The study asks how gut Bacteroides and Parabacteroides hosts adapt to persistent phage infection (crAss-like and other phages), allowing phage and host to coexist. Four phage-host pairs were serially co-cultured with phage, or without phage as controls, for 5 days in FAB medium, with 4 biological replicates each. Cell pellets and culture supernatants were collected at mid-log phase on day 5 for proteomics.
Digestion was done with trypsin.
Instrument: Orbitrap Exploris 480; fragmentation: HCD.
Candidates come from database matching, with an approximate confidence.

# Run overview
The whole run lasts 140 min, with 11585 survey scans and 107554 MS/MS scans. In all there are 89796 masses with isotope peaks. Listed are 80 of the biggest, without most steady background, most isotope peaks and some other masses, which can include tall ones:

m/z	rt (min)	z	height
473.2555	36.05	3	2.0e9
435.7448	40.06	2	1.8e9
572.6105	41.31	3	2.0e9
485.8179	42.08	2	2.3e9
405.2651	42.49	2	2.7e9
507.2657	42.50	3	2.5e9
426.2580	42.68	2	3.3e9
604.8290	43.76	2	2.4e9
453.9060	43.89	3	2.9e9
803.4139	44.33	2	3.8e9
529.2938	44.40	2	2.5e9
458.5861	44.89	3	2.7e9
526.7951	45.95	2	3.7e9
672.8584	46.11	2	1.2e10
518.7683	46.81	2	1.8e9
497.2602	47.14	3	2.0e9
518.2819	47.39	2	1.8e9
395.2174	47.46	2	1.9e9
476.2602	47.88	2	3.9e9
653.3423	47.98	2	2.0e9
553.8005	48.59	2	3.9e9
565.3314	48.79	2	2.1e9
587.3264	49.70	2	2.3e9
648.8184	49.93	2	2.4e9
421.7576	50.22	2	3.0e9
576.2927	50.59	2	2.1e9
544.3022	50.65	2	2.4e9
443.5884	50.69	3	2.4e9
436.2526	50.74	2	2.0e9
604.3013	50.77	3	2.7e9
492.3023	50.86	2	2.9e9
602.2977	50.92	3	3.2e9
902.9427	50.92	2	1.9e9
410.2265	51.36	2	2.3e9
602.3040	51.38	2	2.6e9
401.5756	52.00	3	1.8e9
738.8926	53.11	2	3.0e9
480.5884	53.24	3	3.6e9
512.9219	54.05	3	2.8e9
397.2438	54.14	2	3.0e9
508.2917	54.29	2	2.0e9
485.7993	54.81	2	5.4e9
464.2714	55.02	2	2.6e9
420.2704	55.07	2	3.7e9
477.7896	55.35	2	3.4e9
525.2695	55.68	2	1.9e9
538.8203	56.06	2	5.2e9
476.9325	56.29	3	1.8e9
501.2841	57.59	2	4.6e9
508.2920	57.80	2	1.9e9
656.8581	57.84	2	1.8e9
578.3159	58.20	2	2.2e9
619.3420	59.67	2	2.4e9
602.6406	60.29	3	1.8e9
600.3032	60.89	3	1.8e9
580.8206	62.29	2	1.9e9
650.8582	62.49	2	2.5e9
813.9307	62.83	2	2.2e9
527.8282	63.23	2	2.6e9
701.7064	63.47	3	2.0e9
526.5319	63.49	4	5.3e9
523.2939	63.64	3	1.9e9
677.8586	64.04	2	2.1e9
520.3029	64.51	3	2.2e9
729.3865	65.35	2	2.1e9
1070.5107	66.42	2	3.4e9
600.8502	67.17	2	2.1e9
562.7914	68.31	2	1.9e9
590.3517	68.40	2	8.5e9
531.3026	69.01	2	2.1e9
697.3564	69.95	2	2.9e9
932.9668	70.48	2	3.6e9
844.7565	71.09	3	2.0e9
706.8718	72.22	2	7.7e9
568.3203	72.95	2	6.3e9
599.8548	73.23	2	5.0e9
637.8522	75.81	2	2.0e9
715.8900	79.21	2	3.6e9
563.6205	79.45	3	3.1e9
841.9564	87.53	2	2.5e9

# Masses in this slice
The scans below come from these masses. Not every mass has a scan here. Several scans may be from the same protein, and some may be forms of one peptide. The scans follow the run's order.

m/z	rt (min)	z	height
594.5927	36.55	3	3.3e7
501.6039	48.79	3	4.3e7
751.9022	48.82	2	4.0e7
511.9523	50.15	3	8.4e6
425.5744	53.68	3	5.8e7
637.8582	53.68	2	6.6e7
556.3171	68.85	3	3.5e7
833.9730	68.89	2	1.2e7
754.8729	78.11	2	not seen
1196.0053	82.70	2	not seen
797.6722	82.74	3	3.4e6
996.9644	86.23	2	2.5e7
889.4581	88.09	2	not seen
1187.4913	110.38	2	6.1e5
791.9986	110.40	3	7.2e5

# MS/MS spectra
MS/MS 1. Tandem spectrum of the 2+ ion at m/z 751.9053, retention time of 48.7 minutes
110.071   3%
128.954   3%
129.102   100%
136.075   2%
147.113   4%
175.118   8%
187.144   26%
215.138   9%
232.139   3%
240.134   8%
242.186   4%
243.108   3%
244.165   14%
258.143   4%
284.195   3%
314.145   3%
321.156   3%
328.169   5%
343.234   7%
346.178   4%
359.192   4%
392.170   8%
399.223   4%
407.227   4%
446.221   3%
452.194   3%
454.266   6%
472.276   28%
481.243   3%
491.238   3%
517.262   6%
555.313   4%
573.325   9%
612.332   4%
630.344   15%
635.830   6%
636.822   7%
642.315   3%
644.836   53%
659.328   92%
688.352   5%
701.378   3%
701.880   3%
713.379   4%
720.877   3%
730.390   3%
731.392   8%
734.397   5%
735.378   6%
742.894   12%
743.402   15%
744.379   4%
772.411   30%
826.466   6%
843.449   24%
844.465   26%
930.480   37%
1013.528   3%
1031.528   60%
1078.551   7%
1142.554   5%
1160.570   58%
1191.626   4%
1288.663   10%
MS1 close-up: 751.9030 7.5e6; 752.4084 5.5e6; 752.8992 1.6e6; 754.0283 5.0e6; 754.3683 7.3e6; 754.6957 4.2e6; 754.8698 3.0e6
Matched peaks: 175.118 -> y1 | 232.139 -> y2 | 392.170 -> y3 | 491.238 -> y4 | 659.328 -> y6 | 772.411 -> y7 | 843.449 -> y8 | 930.480 -> y9 | 1031.528 -> y10 | 1160.570 -> y11 | 1288.663 -> y12 | 644.836 -> y12++ | 701.378 -> y13++ | 215.138 -> b2 | 343.234 -> b3 | 472.276 -> b4 | 573.325 -> b5 | 731.392 -> b7 | 1142.554 -> y11-H2O | 635.830 -> y12-H2O++ | 454.266 -> b4-H2O | 555.313 -> b5-H2O | 713.379 -> b7-H2O | 826.466 -> b8-H2O | 187.144 -> a2 | 742.894 -> parent-H2O++ | 240.134 -> KE-H2O internal | 242.186 -> LK internal | 258.143 -> KE internal | 359.192 -> KET internal | 446.221 -> KETS internal | 701.880 -> y13++ 13C | 743.402 -> parent-H2O++ 13C
Rank 1: TLKETSALPAVC[Carbamidomethyl]GR (prob. 99%)
Source protein: Bifunctional dihydroorotate dehydrogenase B NAD binding subunit/NADPH-dependent glutamate synthase (DWZ95_12050, A0A415N8D1, Bacteroides intestinalis)

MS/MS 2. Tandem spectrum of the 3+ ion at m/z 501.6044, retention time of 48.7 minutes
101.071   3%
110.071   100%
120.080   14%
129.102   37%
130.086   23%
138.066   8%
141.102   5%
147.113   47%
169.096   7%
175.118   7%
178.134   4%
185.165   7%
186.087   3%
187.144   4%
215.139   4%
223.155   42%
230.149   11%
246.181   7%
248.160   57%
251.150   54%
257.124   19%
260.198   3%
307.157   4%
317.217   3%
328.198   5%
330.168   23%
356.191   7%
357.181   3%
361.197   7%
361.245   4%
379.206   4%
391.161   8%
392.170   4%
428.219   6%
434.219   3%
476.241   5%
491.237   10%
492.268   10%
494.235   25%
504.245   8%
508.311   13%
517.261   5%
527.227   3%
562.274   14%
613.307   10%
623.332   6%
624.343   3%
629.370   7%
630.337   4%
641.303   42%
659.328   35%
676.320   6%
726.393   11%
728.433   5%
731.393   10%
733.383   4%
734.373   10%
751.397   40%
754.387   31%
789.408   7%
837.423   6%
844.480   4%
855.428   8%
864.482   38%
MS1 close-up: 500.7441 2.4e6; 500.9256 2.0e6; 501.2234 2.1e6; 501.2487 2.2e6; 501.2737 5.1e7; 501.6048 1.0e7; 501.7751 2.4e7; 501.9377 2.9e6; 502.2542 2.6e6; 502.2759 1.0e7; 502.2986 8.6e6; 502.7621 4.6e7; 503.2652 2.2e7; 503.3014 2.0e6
Same neutral mass as scan 1, in a different charge state and at about the same time. The peaks in common include scan 1's b2, b7, y1, y3, y4 and y6.
Matched peaks: 175.118 -> y1 | 392.170 -> y3 | 491.237 -> y4 | 562.274 -> y5 | 659.328 -> y6 | 330.168 -> y6++ | 215.139 -> b2 | 731.393 -> b7 | 844.480 -> b8 | 187.144 -> a2
Rank 1: TLKETSALPAVC[Carbamidomethyl]GR (prob. 90%)
Source protein: Bifunctional dihydroorotate dehydrogenase B NAD binding subunit/NADPH-dependent glutamate synthase (DWZ95_12050, A0A415N8D1, Bacteroides intestinalis)
Apparently also in the isolation window: HLQDFITK, 2+, precursor 501.27. Ions: 147.113 -> y1 | 248.160 -> y2 | 251.150 -> b2 | 361.245 -> y3 | 379.206 -> b3 | 494.235 -> b4 | 508.311 -> y4 | 641.303 -> b5 | 751.397 -> y6 | 754.387 -> b6 | 864.482 -> y7

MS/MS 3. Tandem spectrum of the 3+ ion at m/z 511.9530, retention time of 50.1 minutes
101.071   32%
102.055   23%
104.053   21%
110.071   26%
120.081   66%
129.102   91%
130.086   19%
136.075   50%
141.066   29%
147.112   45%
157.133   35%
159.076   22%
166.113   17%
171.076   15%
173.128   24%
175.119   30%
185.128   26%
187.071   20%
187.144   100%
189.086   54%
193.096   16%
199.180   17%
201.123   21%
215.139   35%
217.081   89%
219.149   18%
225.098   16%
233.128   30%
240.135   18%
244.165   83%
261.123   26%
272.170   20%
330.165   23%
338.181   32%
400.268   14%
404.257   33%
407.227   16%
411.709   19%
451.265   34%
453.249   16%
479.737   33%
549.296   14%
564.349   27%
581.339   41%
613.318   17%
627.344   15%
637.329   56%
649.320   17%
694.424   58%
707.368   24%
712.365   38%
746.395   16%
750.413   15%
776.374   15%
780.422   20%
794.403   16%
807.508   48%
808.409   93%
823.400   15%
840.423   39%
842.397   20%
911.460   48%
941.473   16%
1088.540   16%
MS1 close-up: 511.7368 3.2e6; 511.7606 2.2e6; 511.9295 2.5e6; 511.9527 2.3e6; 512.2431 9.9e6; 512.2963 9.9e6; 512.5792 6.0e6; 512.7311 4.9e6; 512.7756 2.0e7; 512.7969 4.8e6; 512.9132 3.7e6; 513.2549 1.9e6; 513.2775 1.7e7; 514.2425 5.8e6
Matched peaks: 175.119 -> y1 | 637.329 -> y5 | 750.413 -> y6 | 102.055 -> imm E | 104.053 -> imm M | 136.075 -> imm Y
Rank 1: MKEKPVAIGYLER (prob. 90%)
Source protein: Bifunctional dihydroorotate dehydrogenase B NAD binding subunit/NADPH-dependent glutamate synthase (DWZ95_12050, A0A415N8D1, Bacteroides intestinalis)
Apparently also in the isolation window: IAQSAFYPK, 2+, precursor 512.78. Ions: 147.112 -> y1 | 185.128 -> b2 | 244.165 -> y2 | 407.227 -> y3 | 712.365 -> y6 | 840.423 -> y7 | 911.460 -> y8

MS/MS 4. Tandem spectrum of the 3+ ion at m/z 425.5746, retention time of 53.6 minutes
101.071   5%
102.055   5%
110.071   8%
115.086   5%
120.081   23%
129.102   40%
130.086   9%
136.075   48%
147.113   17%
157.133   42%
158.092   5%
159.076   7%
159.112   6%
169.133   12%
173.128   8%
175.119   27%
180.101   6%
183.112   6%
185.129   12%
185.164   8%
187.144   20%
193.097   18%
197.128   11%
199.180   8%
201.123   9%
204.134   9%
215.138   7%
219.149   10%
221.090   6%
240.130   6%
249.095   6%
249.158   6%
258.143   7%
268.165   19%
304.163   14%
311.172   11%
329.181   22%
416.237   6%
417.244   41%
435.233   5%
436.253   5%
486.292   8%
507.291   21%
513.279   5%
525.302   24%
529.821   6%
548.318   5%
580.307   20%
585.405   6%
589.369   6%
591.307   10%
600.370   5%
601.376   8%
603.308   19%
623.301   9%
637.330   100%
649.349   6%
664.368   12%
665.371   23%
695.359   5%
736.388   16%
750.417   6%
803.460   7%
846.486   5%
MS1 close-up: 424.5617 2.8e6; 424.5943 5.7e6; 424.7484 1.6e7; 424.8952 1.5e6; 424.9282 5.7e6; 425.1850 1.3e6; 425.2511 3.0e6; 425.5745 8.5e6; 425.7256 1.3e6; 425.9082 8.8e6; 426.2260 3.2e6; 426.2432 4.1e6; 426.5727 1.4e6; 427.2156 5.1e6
Against scan 3, this peptide measures about 259.14 Da lighter. Shared peaks include that scan's y1, y5 and y6.
Matched peaks: 175.119 -> y1 | 304.163 -> y2 | 417.244 -> y3 | 580.307 -> y4 | 637.330 -> y5 | 750.417 -> y6 | 258.143 -> b2 | 525.302 -> b5 | 158.092 -> y1-NH3 | 436.253 -> b4-H2O | 507.291 -> b5-H2O | 102.055 -> a1 | 268.165 -> PVA internal | 136.075 -> imm Y
Rank 1: EKPVAIGYLER (prob. 99%)
Source protein: Bifunctional dihydroorotate dehydrogenase B NAD binding subunit/NADPH-dependent glutamate synthase (DWZ95_12050, A0A415N8D1, Bacteroides intestinalis)

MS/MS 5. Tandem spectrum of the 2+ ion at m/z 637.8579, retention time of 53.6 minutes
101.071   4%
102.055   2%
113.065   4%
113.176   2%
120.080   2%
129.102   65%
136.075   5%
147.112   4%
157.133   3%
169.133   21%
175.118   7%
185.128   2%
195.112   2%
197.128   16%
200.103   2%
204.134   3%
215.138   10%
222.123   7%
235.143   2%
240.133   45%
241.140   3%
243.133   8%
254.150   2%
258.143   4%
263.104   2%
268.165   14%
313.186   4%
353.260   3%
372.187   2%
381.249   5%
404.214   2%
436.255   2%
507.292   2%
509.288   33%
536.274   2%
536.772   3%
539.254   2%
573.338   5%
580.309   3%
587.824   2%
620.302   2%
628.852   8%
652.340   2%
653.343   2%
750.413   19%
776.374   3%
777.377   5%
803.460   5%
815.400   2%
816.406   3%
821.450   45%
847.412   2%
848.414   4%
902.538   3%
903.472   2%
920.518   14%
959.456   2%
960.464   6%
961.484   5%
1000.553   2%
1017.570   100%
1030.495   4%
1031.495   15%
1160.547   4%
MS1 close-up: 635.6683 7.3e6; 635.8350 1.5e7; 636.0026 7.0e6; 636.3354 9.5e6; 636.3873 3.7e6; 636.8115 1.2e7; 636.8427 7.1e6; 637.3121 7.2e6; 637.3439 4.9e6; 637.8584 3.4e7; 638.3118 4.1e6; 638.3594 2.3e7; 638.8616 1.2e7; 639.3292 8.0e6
The same neutral mass as scan 4, at another charge and at about the same time. The peaks in common include scan 4's b2, y1, y4 and y6.
Matched peaks: 175.118 -> y1 | 580.309 -> y4 | 750.413 -> y6 | 821.450 -> y7 | 920.518 -> y8 | 1017.570 -> y9 | 509.288 -> y9++ | 573.338 -> y10++ | 258.143 -> b2 | 620.302 -> y5-NH3 | 1000.553 -> y9-NH3 | 240.133 -> b2-H2O | 436.255 -> b4-H2O | 507.292 -> b5-H2O | 254.150 -> b5-H2O++ | 102.055 -> a1 | 628.852 -> parent-H2O++ | 157.133 -> AI-CO internal | 169.133 -> PV-CO internal | 185.128 -> AI internal | 197.128 -> PV internal | 268.165 -> PVA internal | 381.249 -> PVAI internal | 136.075 -> imm Y
Rank 1: EKPVAIGYLER (prob. 99%)
Source protein: Bifunctional dihydroorotate dehydrogenase B NAD binding subunit/NADPH-dependent glutamate synthase (DWZ95_12050, A0A415N8D1, Bacteroides intestinalis)
Apparently also in the isolation window: IEAGSYIYNSR, 2+, precursor 636.81. Ions: 243.133 -> b2 | 539.254 -> y4 | 652.340 -> y5 | 815.400 -> y6 | 959.456 -> y8 | 1030.495 -> y9

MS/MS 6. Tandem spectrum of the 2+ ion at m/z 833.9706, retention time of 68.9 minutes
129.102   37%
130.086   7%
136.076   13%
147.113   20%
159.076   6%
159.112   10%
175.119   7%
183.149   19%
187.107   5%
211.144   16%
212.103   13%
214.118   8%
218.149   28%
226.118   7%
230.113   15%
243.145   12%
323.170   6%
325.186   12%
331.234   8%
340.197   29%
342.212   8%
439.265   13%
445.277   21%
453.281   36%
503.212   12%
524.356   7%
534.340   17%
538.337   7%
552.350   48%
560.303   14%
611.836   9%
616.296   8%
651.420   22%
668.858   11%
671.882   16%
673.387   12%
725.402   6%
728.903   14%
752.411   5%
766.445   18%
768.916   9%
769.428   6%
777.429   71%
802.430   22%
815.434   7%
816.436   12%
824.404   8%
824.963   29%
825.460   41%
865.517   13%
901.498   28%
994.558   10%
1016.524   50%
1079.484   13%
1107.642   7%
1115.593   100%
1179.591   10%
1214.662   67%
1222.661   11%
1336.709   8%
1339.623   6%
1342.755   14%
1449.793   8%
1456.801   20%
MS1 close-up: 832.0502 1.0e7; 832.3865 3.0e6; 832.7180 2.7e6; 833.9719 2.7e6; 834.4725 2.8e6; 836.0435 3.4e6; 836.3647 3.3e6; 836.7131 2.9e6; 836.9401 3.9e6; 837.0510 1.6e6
Matched peaks: 147.113 -> y1 | 218.149 -> y2 | 331.234 -> y3 | 445.277 -> y4 | 560.303 -> y5 | 673.387 -> y6 | 802.430 -> y7 | 901.498 -> y8 | 1016.524 -> y9 | 1115.593 -> y10 | 1214.662 -> y11 | 1342.755 -> y12 | 671.882 -> y12++ | 1456.801 -> y13 | 728.903 -> y13++ | 777.429 -> y14++ | 211.144 -> b2 | 325.186 -> b3 | 453.281 -> b4 | 552.350 -> b5 | 651.420 -> b6 | 766.445 -> b7 | 865.517 -> b8 | 994.558 -> b9 | 1107.642 -> b10 | 1222.661 -> b11 | 611.836 -> b11++ | 1336.709 -> b12 | 668.858 -> b12++ | 1449.793 -> b13 | 725.402 -> b13++ | 129.102 -> y1-H2O | 130.086 -> y1-NH3 | 768.916 -> y14-NH3++ | 534.340 -> b5-H2O | 752.411 -> b14-NH3++ | 183.149 -> a2 | 524.356 -> a5 | 824.963 -> parent-H2O++ | 825.460 -> parent-NH3++ | 212.103 -> PN internal | 243.145 -> NK internal | 340.197 -> PNK internal | 342.212 -> NKV internal | 439.265 -> PNKV internal | 538.337 -> PNKVV internal
Rank 1: LPNKVVDVEIDNLAK (prob. 99%)
Source protein: Bifunctional dihydroorotate dehydrogenase B NAD binding subunit/NADPH-dependent glutamate synthase (DWZ95_12050, A0A415N8D1, Bacteroides intestinalis)

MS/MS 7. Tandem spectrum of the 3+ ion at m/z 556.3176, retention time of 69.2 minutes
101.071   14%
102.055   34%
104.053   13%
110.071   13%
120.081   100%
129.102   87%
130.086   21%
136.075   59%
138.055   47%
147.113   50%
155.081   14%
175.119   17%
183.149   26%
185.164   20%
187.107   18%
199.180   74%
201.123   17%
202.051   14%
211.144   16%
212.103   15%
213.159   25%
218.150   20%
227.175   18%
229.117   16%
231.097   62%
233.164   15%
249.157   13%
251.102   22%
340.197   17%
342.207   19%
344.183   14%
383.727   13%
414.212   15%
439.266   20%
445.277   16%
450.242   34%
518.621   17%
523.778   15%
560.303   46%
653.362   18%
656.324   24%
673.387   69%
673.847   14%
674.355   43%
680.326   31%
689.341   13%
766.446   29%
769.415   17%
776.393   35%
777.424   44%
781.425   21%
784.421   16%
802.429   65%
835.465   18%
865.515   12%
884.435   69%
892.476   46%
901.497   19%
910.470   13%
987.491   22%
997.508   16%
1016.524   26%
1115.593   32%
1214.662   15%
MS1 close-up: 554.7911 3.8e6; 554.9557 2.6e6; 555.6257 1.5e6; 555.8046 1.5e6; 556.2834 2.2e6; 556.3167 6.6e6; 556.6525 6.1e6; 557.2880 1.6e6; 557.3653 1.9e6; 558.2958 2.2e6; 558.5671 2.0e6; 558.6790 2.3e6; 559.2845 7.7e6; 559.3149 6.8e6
The same neutral mass as scan 6, at another charge and at about the same time. Shared peaks include scan 6's y5, y6, y7, y8, y9, y10, y11 and y14++.
Matched peaks: 147.113 -> y1 | 218.150 -> y2 | 445.277 -> y4 | 560.303 -> y5 | 673.387 -> y6 | 802.429 -> y7 | 901.497 -> y8 | 1016.524 -> y9 | 1115.593 -> y10 | 1214.662 -> y11 | 777.424 -> y14++ | 518.621 -> y14+++ | 211.144 -> b2 | 766.446 -> b7 | 383.727 -> b7++ | 865.515 -> b8 | 129.102 -> y1-H2O | 130.086 -> y1-NH3 | 201.123 -> y2-NH3 | 784.421 -> y7-H2O | 183.149 -> a2 | 340.197 -> PNK internal | 439.266 -> PNKV internal | 653.362 -> PNKVVD internal | 102.055 -> imm E
Rank 1: LPNKVVDVEIDNLAK (prob. 99%)
Source protein: Bifunctional dihydroorotate dehydrogenase B NAD binding subunit/NADPH-dependent glutamate synthase (DWZ95_12050, A0A415N8D1, Bacteroides intestinalis)

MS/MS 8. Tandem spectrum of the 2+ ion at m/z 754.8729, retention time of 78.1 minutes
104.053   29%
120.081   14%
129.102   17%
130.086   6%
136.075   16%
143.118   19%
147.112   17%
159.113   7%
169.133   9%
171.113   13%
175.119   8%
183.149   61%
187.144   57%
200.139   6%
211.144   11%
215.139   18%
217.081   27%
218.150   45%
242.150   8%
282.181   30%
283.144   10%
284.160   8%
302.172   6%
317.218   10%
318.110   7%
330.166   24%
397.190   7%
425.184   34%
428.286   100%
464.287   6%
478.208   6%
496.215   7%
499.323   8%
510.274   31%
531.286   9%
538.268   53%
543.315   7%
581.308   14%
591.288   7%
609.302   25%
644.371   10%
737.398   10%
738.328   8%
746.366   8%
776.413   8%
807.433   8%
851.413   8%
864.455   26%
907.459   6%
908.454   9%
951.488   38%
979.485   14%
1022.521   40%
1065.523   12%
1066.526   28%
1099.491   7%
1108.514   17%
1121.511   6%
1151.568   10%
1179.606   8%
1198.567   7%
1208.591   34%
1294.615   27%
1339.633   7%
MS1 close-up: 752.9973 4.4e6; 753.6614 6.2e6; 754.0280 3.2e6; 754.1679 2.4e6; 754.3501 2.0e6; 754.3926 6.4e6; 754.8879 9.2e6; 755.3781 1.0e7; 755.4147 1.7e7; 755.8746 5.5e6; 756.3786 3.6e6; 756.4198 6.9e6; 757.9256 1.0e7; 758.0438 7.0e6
Matched peaks: 147.112 -> y1 | 738.328 -> y6 | 851.413 -> y7 | 1108.514 -> y9 | 1294.615 -> y11 | 215.139 -> b2 | 302.172 -> b3 | 129.102 -> y1-H2O | 130.086 -> y1-NH3 | 284.160 -> b3-H2O | 187.144 -> a2 | 746.366 -> parent-NH3++ | 120.081 -> imm F
Rank 1: TISVEQLEEEGFK (prob. 99%)
Source protein: Bifunctional dihydroorotate dehydrogenase B NAD binding subunit/NADPH-dependent glutamate synthase (DWZ95_12050, A0A415N8D1, Bacteroides intestinalis)
Apparently also in the isolation window: SELISAMAAESGLTK, 2+, precursor 754.39. Ions: 217.081 -> b2 | 330.166 -> b3 | 776.413 -> y8 | 907.459 -> y9 | 1065.523 -> y11

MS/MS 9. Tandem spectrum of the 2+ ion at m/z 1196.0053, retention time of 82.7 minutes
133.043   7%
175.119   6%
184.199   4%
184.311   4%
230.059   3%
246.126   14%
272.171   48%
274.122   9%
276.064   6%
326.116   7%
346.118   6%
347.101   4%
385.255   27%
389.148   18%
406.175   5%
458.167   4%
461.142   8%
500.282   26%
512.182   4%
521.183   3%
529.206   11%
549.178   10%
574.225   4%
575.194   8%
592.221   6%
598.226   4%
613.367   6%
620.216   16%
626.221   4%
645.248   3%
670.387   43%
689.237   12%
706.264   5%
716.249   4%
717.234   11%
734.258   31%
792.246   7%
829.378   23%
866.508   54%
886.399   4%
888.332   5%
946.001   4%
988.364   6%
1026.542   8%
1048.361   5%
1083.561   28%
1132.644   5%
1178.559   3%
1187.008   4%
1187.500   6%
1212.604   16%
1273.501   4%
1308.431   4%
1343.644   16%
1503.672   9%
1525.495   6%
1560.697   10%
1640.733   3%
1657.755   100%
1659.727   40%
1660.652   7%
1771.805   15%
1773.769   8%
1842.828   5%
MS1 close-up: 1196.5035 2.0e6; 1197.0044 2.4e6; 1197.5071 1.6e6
Matched peaks: 175.119 -> y1 | 272.171 -> y2 | 385.255 -> y3 | 500.282 -> y4 | 613.367 -> y5 | 670.387 -> y6 | 866.508 -> y8 | 1026.542 -> y9 | 1083.561 -> y10 | 1212.604 -> y11 | 1343.644 -> y12 | 1503.672 -> y13 | 1560.697 -> y14 | 1657.755 -> y15 | 829.378 -> y15++ | 1771.805 -> y16 | 886.399 -> y16++ | 1842.828 -> y17 | 274.122 -> b2 | 389.148 -> b3 | 549.178 -> b4 | 620.216 -> b5 | 734.258 -> b6 | 888.332 -> b8 | 1048.361 -> b9 | 1525.495 -> b13 | 1640.733 -> y15-NH3 | 716.249 -> b6-H2O | 717.234 -> b6-NH3 | 133.043 -> a1 | 246.126 -> a2 | 521.183 -> a4 | 592.221 -> a5 | 706.264 -> a6 | 1187.008 -> parent-H2O++ | 1187.500 -> parent-NH3++ | 276.064 -> DC[Carbamidomethyl] internal | 346.118 -> C[Carbamidomethyl]AN internal | 347.101 -> DC[Carbamidomethyl]A internal | 461.142 -> DC[Carbamidomethyl]AN internal | 575.194 -> PGC[Carbamidomethyl]ME internal
Rank 1: C[Carbamidomethyl]LDC[Carbamidomethyl]ANPGC[Carbamidomethyl]MEGC[Carbamidomethyl]PVGIDIPR (prob. 99%)
Source protein: Bifunctional dihydroorotate dehydrogenase B NAD binding subunit/NADPH-dependent glutamate synthase (DWZ95_12050, A0A415N8D1, Bacteroides intestinalis)

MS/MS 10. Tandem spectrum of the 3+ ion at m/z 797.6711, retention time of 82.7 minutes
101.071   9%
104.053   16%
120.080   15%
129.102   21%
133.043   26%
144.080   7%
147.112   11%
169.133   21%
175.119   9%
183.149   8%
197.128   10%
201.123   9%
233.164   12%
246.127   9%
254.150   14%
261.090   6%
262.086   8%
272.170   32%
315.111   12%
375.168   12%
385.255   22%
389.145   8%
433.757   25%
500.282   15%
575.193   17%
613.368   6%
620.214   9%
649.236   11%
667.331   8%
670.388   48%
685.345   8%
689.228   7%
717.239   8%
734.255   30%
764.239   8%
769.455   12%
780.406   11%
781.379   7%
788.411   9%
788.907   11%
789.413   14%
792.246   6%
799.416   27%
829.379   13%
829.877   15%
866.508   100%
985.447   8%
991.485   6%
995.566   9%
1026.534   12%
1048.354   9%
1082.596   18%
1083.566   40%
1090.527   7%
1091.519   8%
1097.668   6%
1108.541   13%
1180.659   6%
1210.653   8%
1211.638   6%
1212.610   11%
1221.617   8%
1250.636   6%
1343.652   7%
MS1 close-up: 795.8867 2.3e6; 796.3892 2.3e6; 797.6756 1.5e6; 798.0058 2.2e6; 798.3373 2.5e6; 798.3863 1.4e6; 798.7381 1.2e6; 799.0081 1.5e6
Same neutral mass as scan 9, in a different charge state and at about the same time. The peaks in common include that scan's y5, y6, y8, y9, y10, y11, y12 and y15++.
Matched peaks: 175.119 -> y1 | 272.170 -> y2 | 385.255 -> y3 | 500.282 -> y4 | 613.368 -> y5 | 670.388 -> y6 | 769.455 -> y7 | 866.508 -> y8 | 433.757 -> y8++ | 1026.534 -> y9 | 1083.566 -> y10 | 1212.610 -> y11 | 1343.652 -> y12 | 829.379 -> y15++ | 389.145 -> b3 | 620.214 -> b5 | 734.255 -> b6 | 1048.354 -> b9 | 717.239 -> b6-NH3 | 133.043 -> a1 | 246.127 -> a2 | 169.133 -> PV-CO internal | 197.128 -> PV internal | 254.150 -> PVG internal | 261.090 -> ME internal | 315.111 -> PGC[Carbamidomethyl] internal | 575.193 -> PGC[Carbamidomethyl]ME internal | 104.053 -> imm M | 829.877 -> y15++ 13C
Rank 1: C[Carbamidomethyl]LDC[Carbamidomethyl]ANPGC[Carbamidomethyl]MEGC[Carbamidomethyl]PVGIDIPR (prob. 99%)
Source protein: Bifunctional dihydroorotate dehydrogenase B NAD binding subunit/NADPH-dependent glutamate synthase (DWZ95_12050, A0A415N8D1, Bacteroides intestinalis)

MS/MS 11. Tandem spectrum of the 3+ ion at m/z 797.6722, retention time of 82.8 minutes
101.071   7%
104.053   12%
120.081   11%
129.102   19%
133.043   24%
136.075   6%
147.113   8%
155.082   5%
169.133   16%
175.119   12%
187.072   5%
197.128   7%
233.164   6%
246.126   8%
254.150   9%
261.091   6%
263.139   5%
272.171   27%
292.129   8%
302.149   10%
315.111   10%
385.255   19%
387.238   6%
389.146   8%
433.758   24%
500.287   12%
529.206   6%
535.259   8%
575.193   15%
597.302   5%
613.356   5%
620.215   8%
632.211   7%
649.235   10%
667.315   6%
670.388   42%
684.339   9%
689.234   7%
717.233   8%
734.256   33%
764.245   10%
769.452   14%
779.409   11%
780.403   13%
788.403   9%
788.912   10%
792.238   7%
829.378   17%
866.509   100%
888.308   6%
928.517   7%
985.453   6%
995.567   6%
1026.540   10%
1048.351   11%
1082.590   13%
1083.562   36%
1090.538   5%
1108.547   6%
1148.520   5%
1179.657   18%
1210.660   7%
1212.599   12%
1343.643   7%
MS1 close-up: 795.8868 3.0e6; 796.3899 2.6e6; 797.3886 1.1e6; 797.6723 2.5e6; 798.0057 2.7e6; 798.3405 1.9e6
Same neutral mass as scan 9, in a different charge state and at about the same time. Shared peaks include that scan's y4, y6, y8, y9, y10, y11, y12 and y15++.
Matched peaks: 175.119 -> y1 | 272.171 -> y2 | 385.255 -> y3 | 500.287 -> y4 | 670.388 -> y6 | 769.452 -> y7 | 866.509 -> y8 | 433.758 -> y8++ | 1026.540 -> y9 | 1083.562 -> y10 | 1212.599 -> y11 | 1343.643 -> y12 | 829.378 -> y15++ | 389.146 -> b3 | 620.215 -> b5 | 734.256 -> b6 | 717.233 -> b6-NH3 | 133.043 -> a1 | 246.126 -> a2 | 155.082 -> PG internal | 169.133 -> PV-CO internal | 187.072 -> EG internal | 197.128 -> PV internal | 254.150 -> PVG internal | 261.091 -> ME internal | 315.111 -> PGC[Carbamidomethyl] internal | 575.193 -> PGC[Carbamidomethyl]ME internal | 104.053 -> imm M
Rank 1: C[Carbamidomethyl]LDC[Carbamidomethyl]ANPGC[Carbamidomethyl]MEGC[Carbamidomethyl]PVGIDIPR (prob. 99%)
Source protein: Bifunctional dihydroorotate dehydrogenase B NAD binding subunit/NADPH-dependent glutamate synthase (DWZ95_12050, A0A415N8D1, Bacteroides intestinalis)

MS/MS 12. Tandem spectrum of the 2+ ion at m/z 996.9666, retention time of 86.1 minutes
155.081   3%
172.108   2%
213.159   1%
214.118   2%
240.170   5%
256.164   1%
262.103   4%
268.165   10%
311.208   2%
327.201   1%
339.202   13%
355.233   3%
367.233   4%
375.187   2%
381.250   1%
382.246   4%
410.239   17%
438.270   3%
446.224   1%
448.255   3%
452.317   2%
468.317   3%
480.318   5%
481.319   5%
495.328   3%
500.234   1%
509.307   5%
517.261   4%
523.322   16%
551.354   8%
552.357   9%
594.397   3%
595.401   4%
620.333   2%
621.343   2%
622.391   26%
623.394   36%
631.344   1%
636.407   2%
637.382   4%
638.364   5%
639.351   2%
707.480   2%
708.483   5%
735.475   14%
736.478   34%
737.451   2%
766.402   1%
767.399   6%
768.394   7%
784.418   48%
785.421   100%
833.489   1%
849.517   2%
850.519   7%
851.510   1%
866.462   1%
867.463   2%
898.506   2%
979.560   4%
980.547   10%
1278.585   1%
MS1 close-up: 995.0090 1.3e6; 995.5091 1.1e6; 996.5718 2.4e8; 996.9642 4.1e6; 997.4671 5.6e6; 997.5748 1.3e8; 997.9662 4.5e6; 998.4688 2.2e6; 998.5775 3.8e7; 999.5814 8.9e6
Matched peaks: 448.255 -> y4 | 1278.585 -> y12 | 214.118 -> b2 | 327.201 -> b3
Rank 1: VNLMDAASEDSDTPVPFGK (prob. 60%)
Source protein: Bifunctional dihydroorotate dehydrogenase B NAD binding subunit/NADPH-dependent glutamate synthase (DWZ95_12050, A0A415N8D1, Bacteroides intestinalis), if the peptide is right

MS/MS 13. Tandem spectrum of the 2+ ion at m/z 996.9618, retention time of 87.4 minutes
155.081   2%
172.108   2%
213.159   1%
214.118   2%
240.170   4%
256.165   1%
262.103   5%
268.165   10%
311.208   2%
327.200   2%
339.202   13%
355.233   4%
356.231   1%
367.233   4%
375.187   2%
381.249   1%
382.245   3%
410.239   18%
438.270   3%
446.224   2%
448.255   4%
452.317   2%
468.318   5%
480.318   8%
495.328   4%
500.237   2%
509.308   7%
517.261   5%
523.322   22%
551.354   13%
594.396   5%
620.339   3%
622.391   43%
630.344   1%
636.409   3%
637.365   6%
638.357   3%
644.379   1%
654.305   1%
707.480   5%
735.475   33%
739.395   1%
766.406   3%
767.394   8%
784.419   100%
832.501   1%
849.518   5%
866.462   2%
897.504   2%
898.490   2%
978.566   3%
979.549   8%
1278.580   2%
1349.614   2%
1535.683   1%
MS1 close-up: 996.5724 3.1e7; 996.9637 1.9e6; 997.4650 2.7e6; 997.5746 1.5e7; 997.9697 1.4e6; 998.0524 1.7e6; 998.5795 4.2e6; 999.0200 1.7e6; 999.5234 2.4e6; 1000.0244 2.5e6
Matched peaks: 448.255 -> y4 | 644.379 -> y6 | 1278.580 -> y12 | 1349.614 -> y13 | 1535.683 -> y15 | 214.118 -> b2 | 327.200 -> b3
Rank 1: VNLMDAASEDSDTPVPFGK (prob. 90%)
Source protein: Bifunctional dihydroorotate dehydrogenase B NAD binding subunit/NADPH-dependent glutamate synthase (DWZ95_12050, A0A415N8D1, Bacteroides intestinalis)

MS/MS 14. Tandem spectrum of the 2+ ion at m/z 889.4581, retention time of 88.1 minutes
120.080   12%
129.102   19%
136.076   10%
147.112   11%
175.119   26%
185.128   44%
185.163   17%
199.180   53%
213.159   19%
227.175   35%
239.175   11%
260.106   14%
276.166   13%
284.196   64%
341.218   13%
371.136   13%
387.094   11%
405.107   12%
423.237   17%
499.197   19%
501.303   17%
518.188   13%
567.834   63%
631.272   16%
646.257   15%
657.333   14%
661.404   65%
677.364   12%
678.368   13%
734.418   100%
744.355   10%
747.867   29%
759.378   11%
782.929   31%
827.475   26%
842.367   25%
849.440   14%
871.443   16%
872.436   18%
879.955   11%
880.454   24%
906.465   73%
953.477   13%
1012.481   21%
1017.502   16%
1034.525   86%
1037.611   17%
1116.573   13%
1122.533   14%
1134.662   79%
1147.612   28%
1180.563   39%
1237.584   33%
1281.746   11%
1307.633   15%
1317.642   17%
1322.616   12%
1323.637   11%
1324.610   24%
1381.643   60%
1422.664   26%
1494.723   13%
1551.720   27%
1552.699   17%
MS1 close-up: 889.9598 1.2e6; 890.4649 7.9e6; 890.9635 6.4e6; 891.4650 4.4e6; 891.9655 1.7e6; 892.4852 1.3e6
Matched peaks: 147.112 -> y1 | 842.367 -> y8 | 1012.481 -> y10 | 1180.563 -> y12 | 1237.584 -> y13 | 1324.610 -> y14 | 1381.643 -> y15 | 1494.723 -> y16 | 747.867 -> y16++ | 185.128 -> b2 | 284.196 -> b3 | 129.102 -> y1-H2O | 1116.573 -> y12-CH4SO | 1317.642 -> y15-CH4SO | 880.454 -> parent-H2O++ | 341.218 -> AVIG internal | 120.080 -> imm F
Rank 1: IAVIGSGPAGLSFAGDM[Oxidation]AK (prob. 99%)
Source protein: Bifunctional dihydroorotate dehydrogenase B NAD binding subunit/NADPH-dependent glutamate synthase (DWZ95_12050, A0A415N8D1, Bacteroides intestinalis)
Apparently also in the isolation window: LIEDC[Carbamidomethyl]IQGDPTLFTR, 2+, precursor 889.45. Ions: 175.119 -> y1 | 227.175 -> b2 | 276.166 -> y2 | 423.237 -> y3 | 631.272 -> b5 | 734.418 -> y6 | 744.355 -> b6 | 849.440 -> y7 | 906.465 -> y8 | 1034.525 -> y9 | 1147.612 -> y10 | 1307.633 -> y11 | 1422.664 -> y12

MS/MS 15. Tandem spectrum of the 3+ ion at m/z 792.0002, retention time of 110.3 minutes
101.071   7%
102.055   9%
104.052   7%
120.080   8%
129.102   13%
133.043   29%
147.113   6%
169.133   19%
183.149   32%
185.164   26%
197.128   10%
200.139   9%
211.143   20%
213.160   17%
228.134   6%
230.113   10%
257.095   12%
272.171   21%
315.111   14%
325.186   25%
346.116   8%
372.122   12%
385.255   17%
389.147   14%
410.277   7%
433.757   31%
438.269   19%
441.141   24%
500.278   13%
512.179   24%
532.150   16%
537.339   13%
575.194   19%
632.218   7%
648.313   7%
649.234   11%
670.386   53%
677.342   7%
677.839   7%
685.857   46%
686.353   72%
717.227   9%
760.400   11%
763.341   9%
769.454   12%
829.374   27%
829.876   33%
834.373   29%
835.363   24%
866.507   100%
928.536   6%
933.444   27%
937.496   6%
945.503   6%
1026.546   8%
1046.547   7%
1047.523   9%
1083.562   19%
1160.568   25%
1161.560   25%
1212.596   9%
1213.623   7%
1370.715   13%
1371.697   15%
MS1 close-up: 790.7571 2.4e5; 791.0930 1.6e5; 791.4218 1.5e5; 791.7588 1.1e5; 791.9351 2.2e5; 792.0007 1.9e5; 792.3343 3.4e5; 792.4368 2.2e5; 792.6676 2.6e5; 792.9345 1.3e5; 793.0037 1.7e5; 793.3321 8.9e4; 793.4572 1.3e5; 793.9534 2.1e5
Relative to scan 10, the neutral mass is about 17.01 Da lighter. The peaks in common include that scan's y6, y7, y8, y8++, y9, y10, y11 and y15++. Shifted by that mass: that scan's b6 to 717.227.
Matched peaks: 272.171 -> y2 | 385.255 -> y3 | 500.278 -> y4 | 670.386 -> y6 | 769.454 -> y7 | 866.507 -> y8 | 433.757 -> y8++ | 1026.546 -> y9 | 1083.562 -> y10 | 1212.596 -> y11 | 829.374 -> y15++ | 257.095 -> b2 | 372.122 -> b3 | 532.150 -> b4 | 717.227 -> b6 | 315.111 -> PGC[Carbamidomethyl] internal | 346.116 -> C[Carbamidomethyl]AN internal | 389.147 -> LDC[Carbamidomethyl] internal | 575.194 -> PGC[Carbamidomethyl]ME internal | 632.218 -> PGC[Carbamidomethyl]MEG internal | 102.055 -> imm E | 104.052 -> imm M | 133.043 -> imm C(cam) | 829.876 -> y15++ 13C
Rank 1: C[Pyro-carbamidomethyl]LDC[Carbamidomethyl]ANPGC[Carbamidomethyl]MEGC[Carbamidomethyl]PVGIDIPR (prob. 75%)
Source protein: Bifunctional dihydroorotate dehydrogenase B NAD binding subunit/NADPH-dependent glutamate synthase (DWZ95_12050, A0A415N8D1, Bacteroides intestinalis), if the peptide is right

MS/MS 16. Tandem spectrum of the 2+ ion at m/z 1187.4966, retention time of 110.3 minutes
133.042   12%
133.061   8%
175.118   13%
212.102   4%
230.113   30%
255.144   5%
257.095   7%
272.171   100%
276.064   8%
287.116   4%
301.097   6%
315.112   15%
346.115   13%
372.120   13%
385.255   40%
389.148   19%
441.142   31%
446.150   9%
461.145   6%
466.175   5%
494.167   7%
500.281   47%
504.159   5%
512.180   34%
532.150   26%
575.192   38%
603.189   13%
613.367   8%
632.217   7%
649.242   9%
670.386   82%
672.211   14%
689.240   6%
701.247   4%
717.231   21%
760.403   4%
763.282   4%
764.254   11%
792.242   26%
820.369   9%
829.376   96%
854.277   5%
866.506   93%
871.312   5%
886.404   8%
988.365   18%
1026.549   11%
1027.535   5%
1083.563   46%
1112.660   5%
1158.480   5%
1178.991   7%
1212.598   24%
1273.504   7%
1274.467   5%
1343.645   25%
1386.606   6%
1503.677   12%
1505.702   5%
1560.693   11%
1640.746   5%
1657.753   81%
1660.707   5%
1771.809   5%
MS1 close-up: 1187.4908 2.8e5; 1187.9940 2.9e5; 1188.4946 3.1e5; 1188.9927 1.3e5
Compared with scan 10, this peptide measures about 17.01 Da lighter. Shared peaks include scan 10's y5, y6, y8, y9, y10, y11, y12 and y15++. Moved by the same mass: scan 10's b5 to 603.189, b6 to 717.231.
Matched peaks: 175.118 -> y1 | 272.171 -> y2 | 385.255 -> y3 | 500.281 -> y4 | 613.367 -> y5 | 670.386 -> y6 | 866.506 -> y8 | 1026.549 -> y9 | 1083.563 -> y10 | 1212.598 -> y11 | 1343.645 -> y12 | 1503.677 -> y13 | 1560.693 -> y14 | 1657.753 -> y15 | 829.376 -> y15++ | 1771.809 -> y16 | 886.404 -> y16++ | 257.095 -> b2 | 372.120 -> b3 | 532.150 -> b4 | 603.189 -> b5 | 717.231 -> b6 | 871.312 -> b8 | 255.144 -> y2-NH3 | 1640.746 -> y15-NH3 | 820.369 -> y15-H2O++ | 854.277 -> b8-NH3 | 504.159 -> a4 | 575.192 -> a5 | 689.240 -> a6 | 1178.991 -> parent-NH3++ | 212.102 -> NP internal | 276.064 -> DC[Carbamidomethyl] internal | 315.112 -> PGC[Carbamidomethyl] internal | 346.115 -> C[Carbamidomethyl]AN internal | 389.148 -> LDC[Carbamidomethyl] internal | 446.150 -> PGC[Carbamidomethyl]M internal | 461.145 -> DC[Carbamidomethyl]AN internal | 632.217 -> PGC[Carbamidomethyl]MEG internal | 133.042 -> imm C(cam)
Rank 1: C[Pyro-carbamidomethyl]LDC[Carbamidomethyl]ANPGC[Carbamidomethyl]MEGC[Carbamidomethyl]PVGIDIPR (prob. 75%)
Source protein: Bifunctional dihydroorotate dehydrogenase B NAD binding subunit/NADPH-dependent glutamate synthase (DWZ95_12050, A0A415N8D1, Bacteroides intestinalis), if the peptide is right

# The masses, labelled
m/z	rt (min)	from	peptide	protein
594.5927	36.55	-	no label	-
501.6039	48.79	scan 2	TLKETSALPAVC[Carbamidomethyl]GR	Bifunctional dihydroorotate dehydrogenase B NAD binding subunit/NADPH-dependent glutamate synthase (A0A415N8D1)
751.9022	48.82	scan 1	TLKETSALPAVC[Carbamidomethyl]GR	Bifunctional dihydroorotate dehydrogenase B NAD binding subunit/NADPH-dependent glutamate synthase (A0A415N8D1)
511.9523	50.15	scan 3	MKEKPVAIGYLER	Bifunctional dihydroorotate dehydrogenase B NAD binding subunit/NADPH-dependent glutamate synthase (A0A415N8D1)
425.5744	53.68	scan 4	EKPVAIGYLER	Bifunctional dihydroorotate dehydrogenase B NAD binding subunit/NADPH-dependent glutamate synthase (A0A415N8D1)
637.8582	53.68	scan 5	EKPVAIGYLER	Bifunctional dihydroorotate dehydrogenase B NAD binding subunit/NADPH-dependent glutamate synthase (A0A415N8D1)
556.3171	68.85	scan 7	LPNKVVDVEIDNLAK	Bifunctional dihydroorotate dehydrogenase B NAD binding subunit/NADPH-dependent glutamate synthase (A0A415N8D1)
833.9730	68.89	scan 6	LPNKVVDVEIDNLAK	Bifunctional dihydroorotate dehydrogenase B NAD binding subunit/NADPH-dependent glutamate synthase (A0A415N8D1)
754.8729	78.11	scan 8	TISVEQLEEEGFK	Bifunctional dihydroorotate dehydrogenase B NAD binding subunit/NADPH-dependent glutamate synthase (A0A415N8D1)
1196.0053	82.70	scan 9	C[Carbamidomethyl]LDC[Carbamidomethyl]ANPGC[Carbamidomethyl]MEGC[Carbamidomethyl]PVGIDIPR	Bifunctional dihydroorotate dehydrogenase B NAD binding subunit/NADPH-dependent glutamate synthase (A0A415N8D1)
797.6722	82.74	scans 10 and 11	C[Carbamidomethyl]LDC[Carbamidomethyl]ANPGC[Carbamidomethyl]MEGC[Carbamidomethyl]PVGIDIPR	Bifunctional dihydroorotate dehydrogenase B NAD binding subunit/NADPH-dependent glutamate synthase (A0A415N8D1)
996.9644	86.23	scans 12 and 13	VNLMDAASEDSDTPVPFGK	Bifunctional dihydroorotate dehydrogenase B NAD binding subunit/NADPH-dependent glutamate synthase (A0A415N8D1)
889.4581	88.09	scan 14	IAVIGSGPAGLSFAGDM[Oxidation]AK	Bifunctional dihydroorotate dehydrogenase B NAD binding subunit/NADPH-dependent glutamate synthase (A0A415N8D1)
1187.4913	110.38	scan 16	C[Pyro-carbamidomethyl]LDC[Carbamidomethyl]ANPGC[Carbamidomethyl]MEGC[Carbamidomethyl]PVGIDIPR (uncertain)	Bifunctional dihydroorotate dehydrogenase B NAD binding subunit/NADPH-dependent glutamate synthase (A0A415N8D1), if the peptide is right
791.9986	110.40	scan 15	C[Pyro-carbamidomethyl]LDC[Carbamidomethyl]ANPGC[Carbamidomethyl]MEGC[Carbamidomethyl]PVGIDIPR (uncertain)	Bifunctional dihydroorotate dehydrogenase B NAD binding subunit/NADPH-dependent glutamate synthase (A0A415N8D1), if the peptide is right

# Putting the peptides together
- Scans 1, 2, 3, 4, 5, 6, 7, 8, 9, 10, 11, 13 and 14: 8 peptides of Bifunctional dihydroorotate dehydrogenase B NAD binding subunit/NADPH-dependent glutamate synthase (DWZ95_12050, A0A415N8D1, Bacteroides intestinalis). These scans cover residues 348-368, 384-397, 414-426, 451-469, 496-510, 524-536 and 570-588 of its 768 residues. Scans 12, 15 and 16 may belong here too.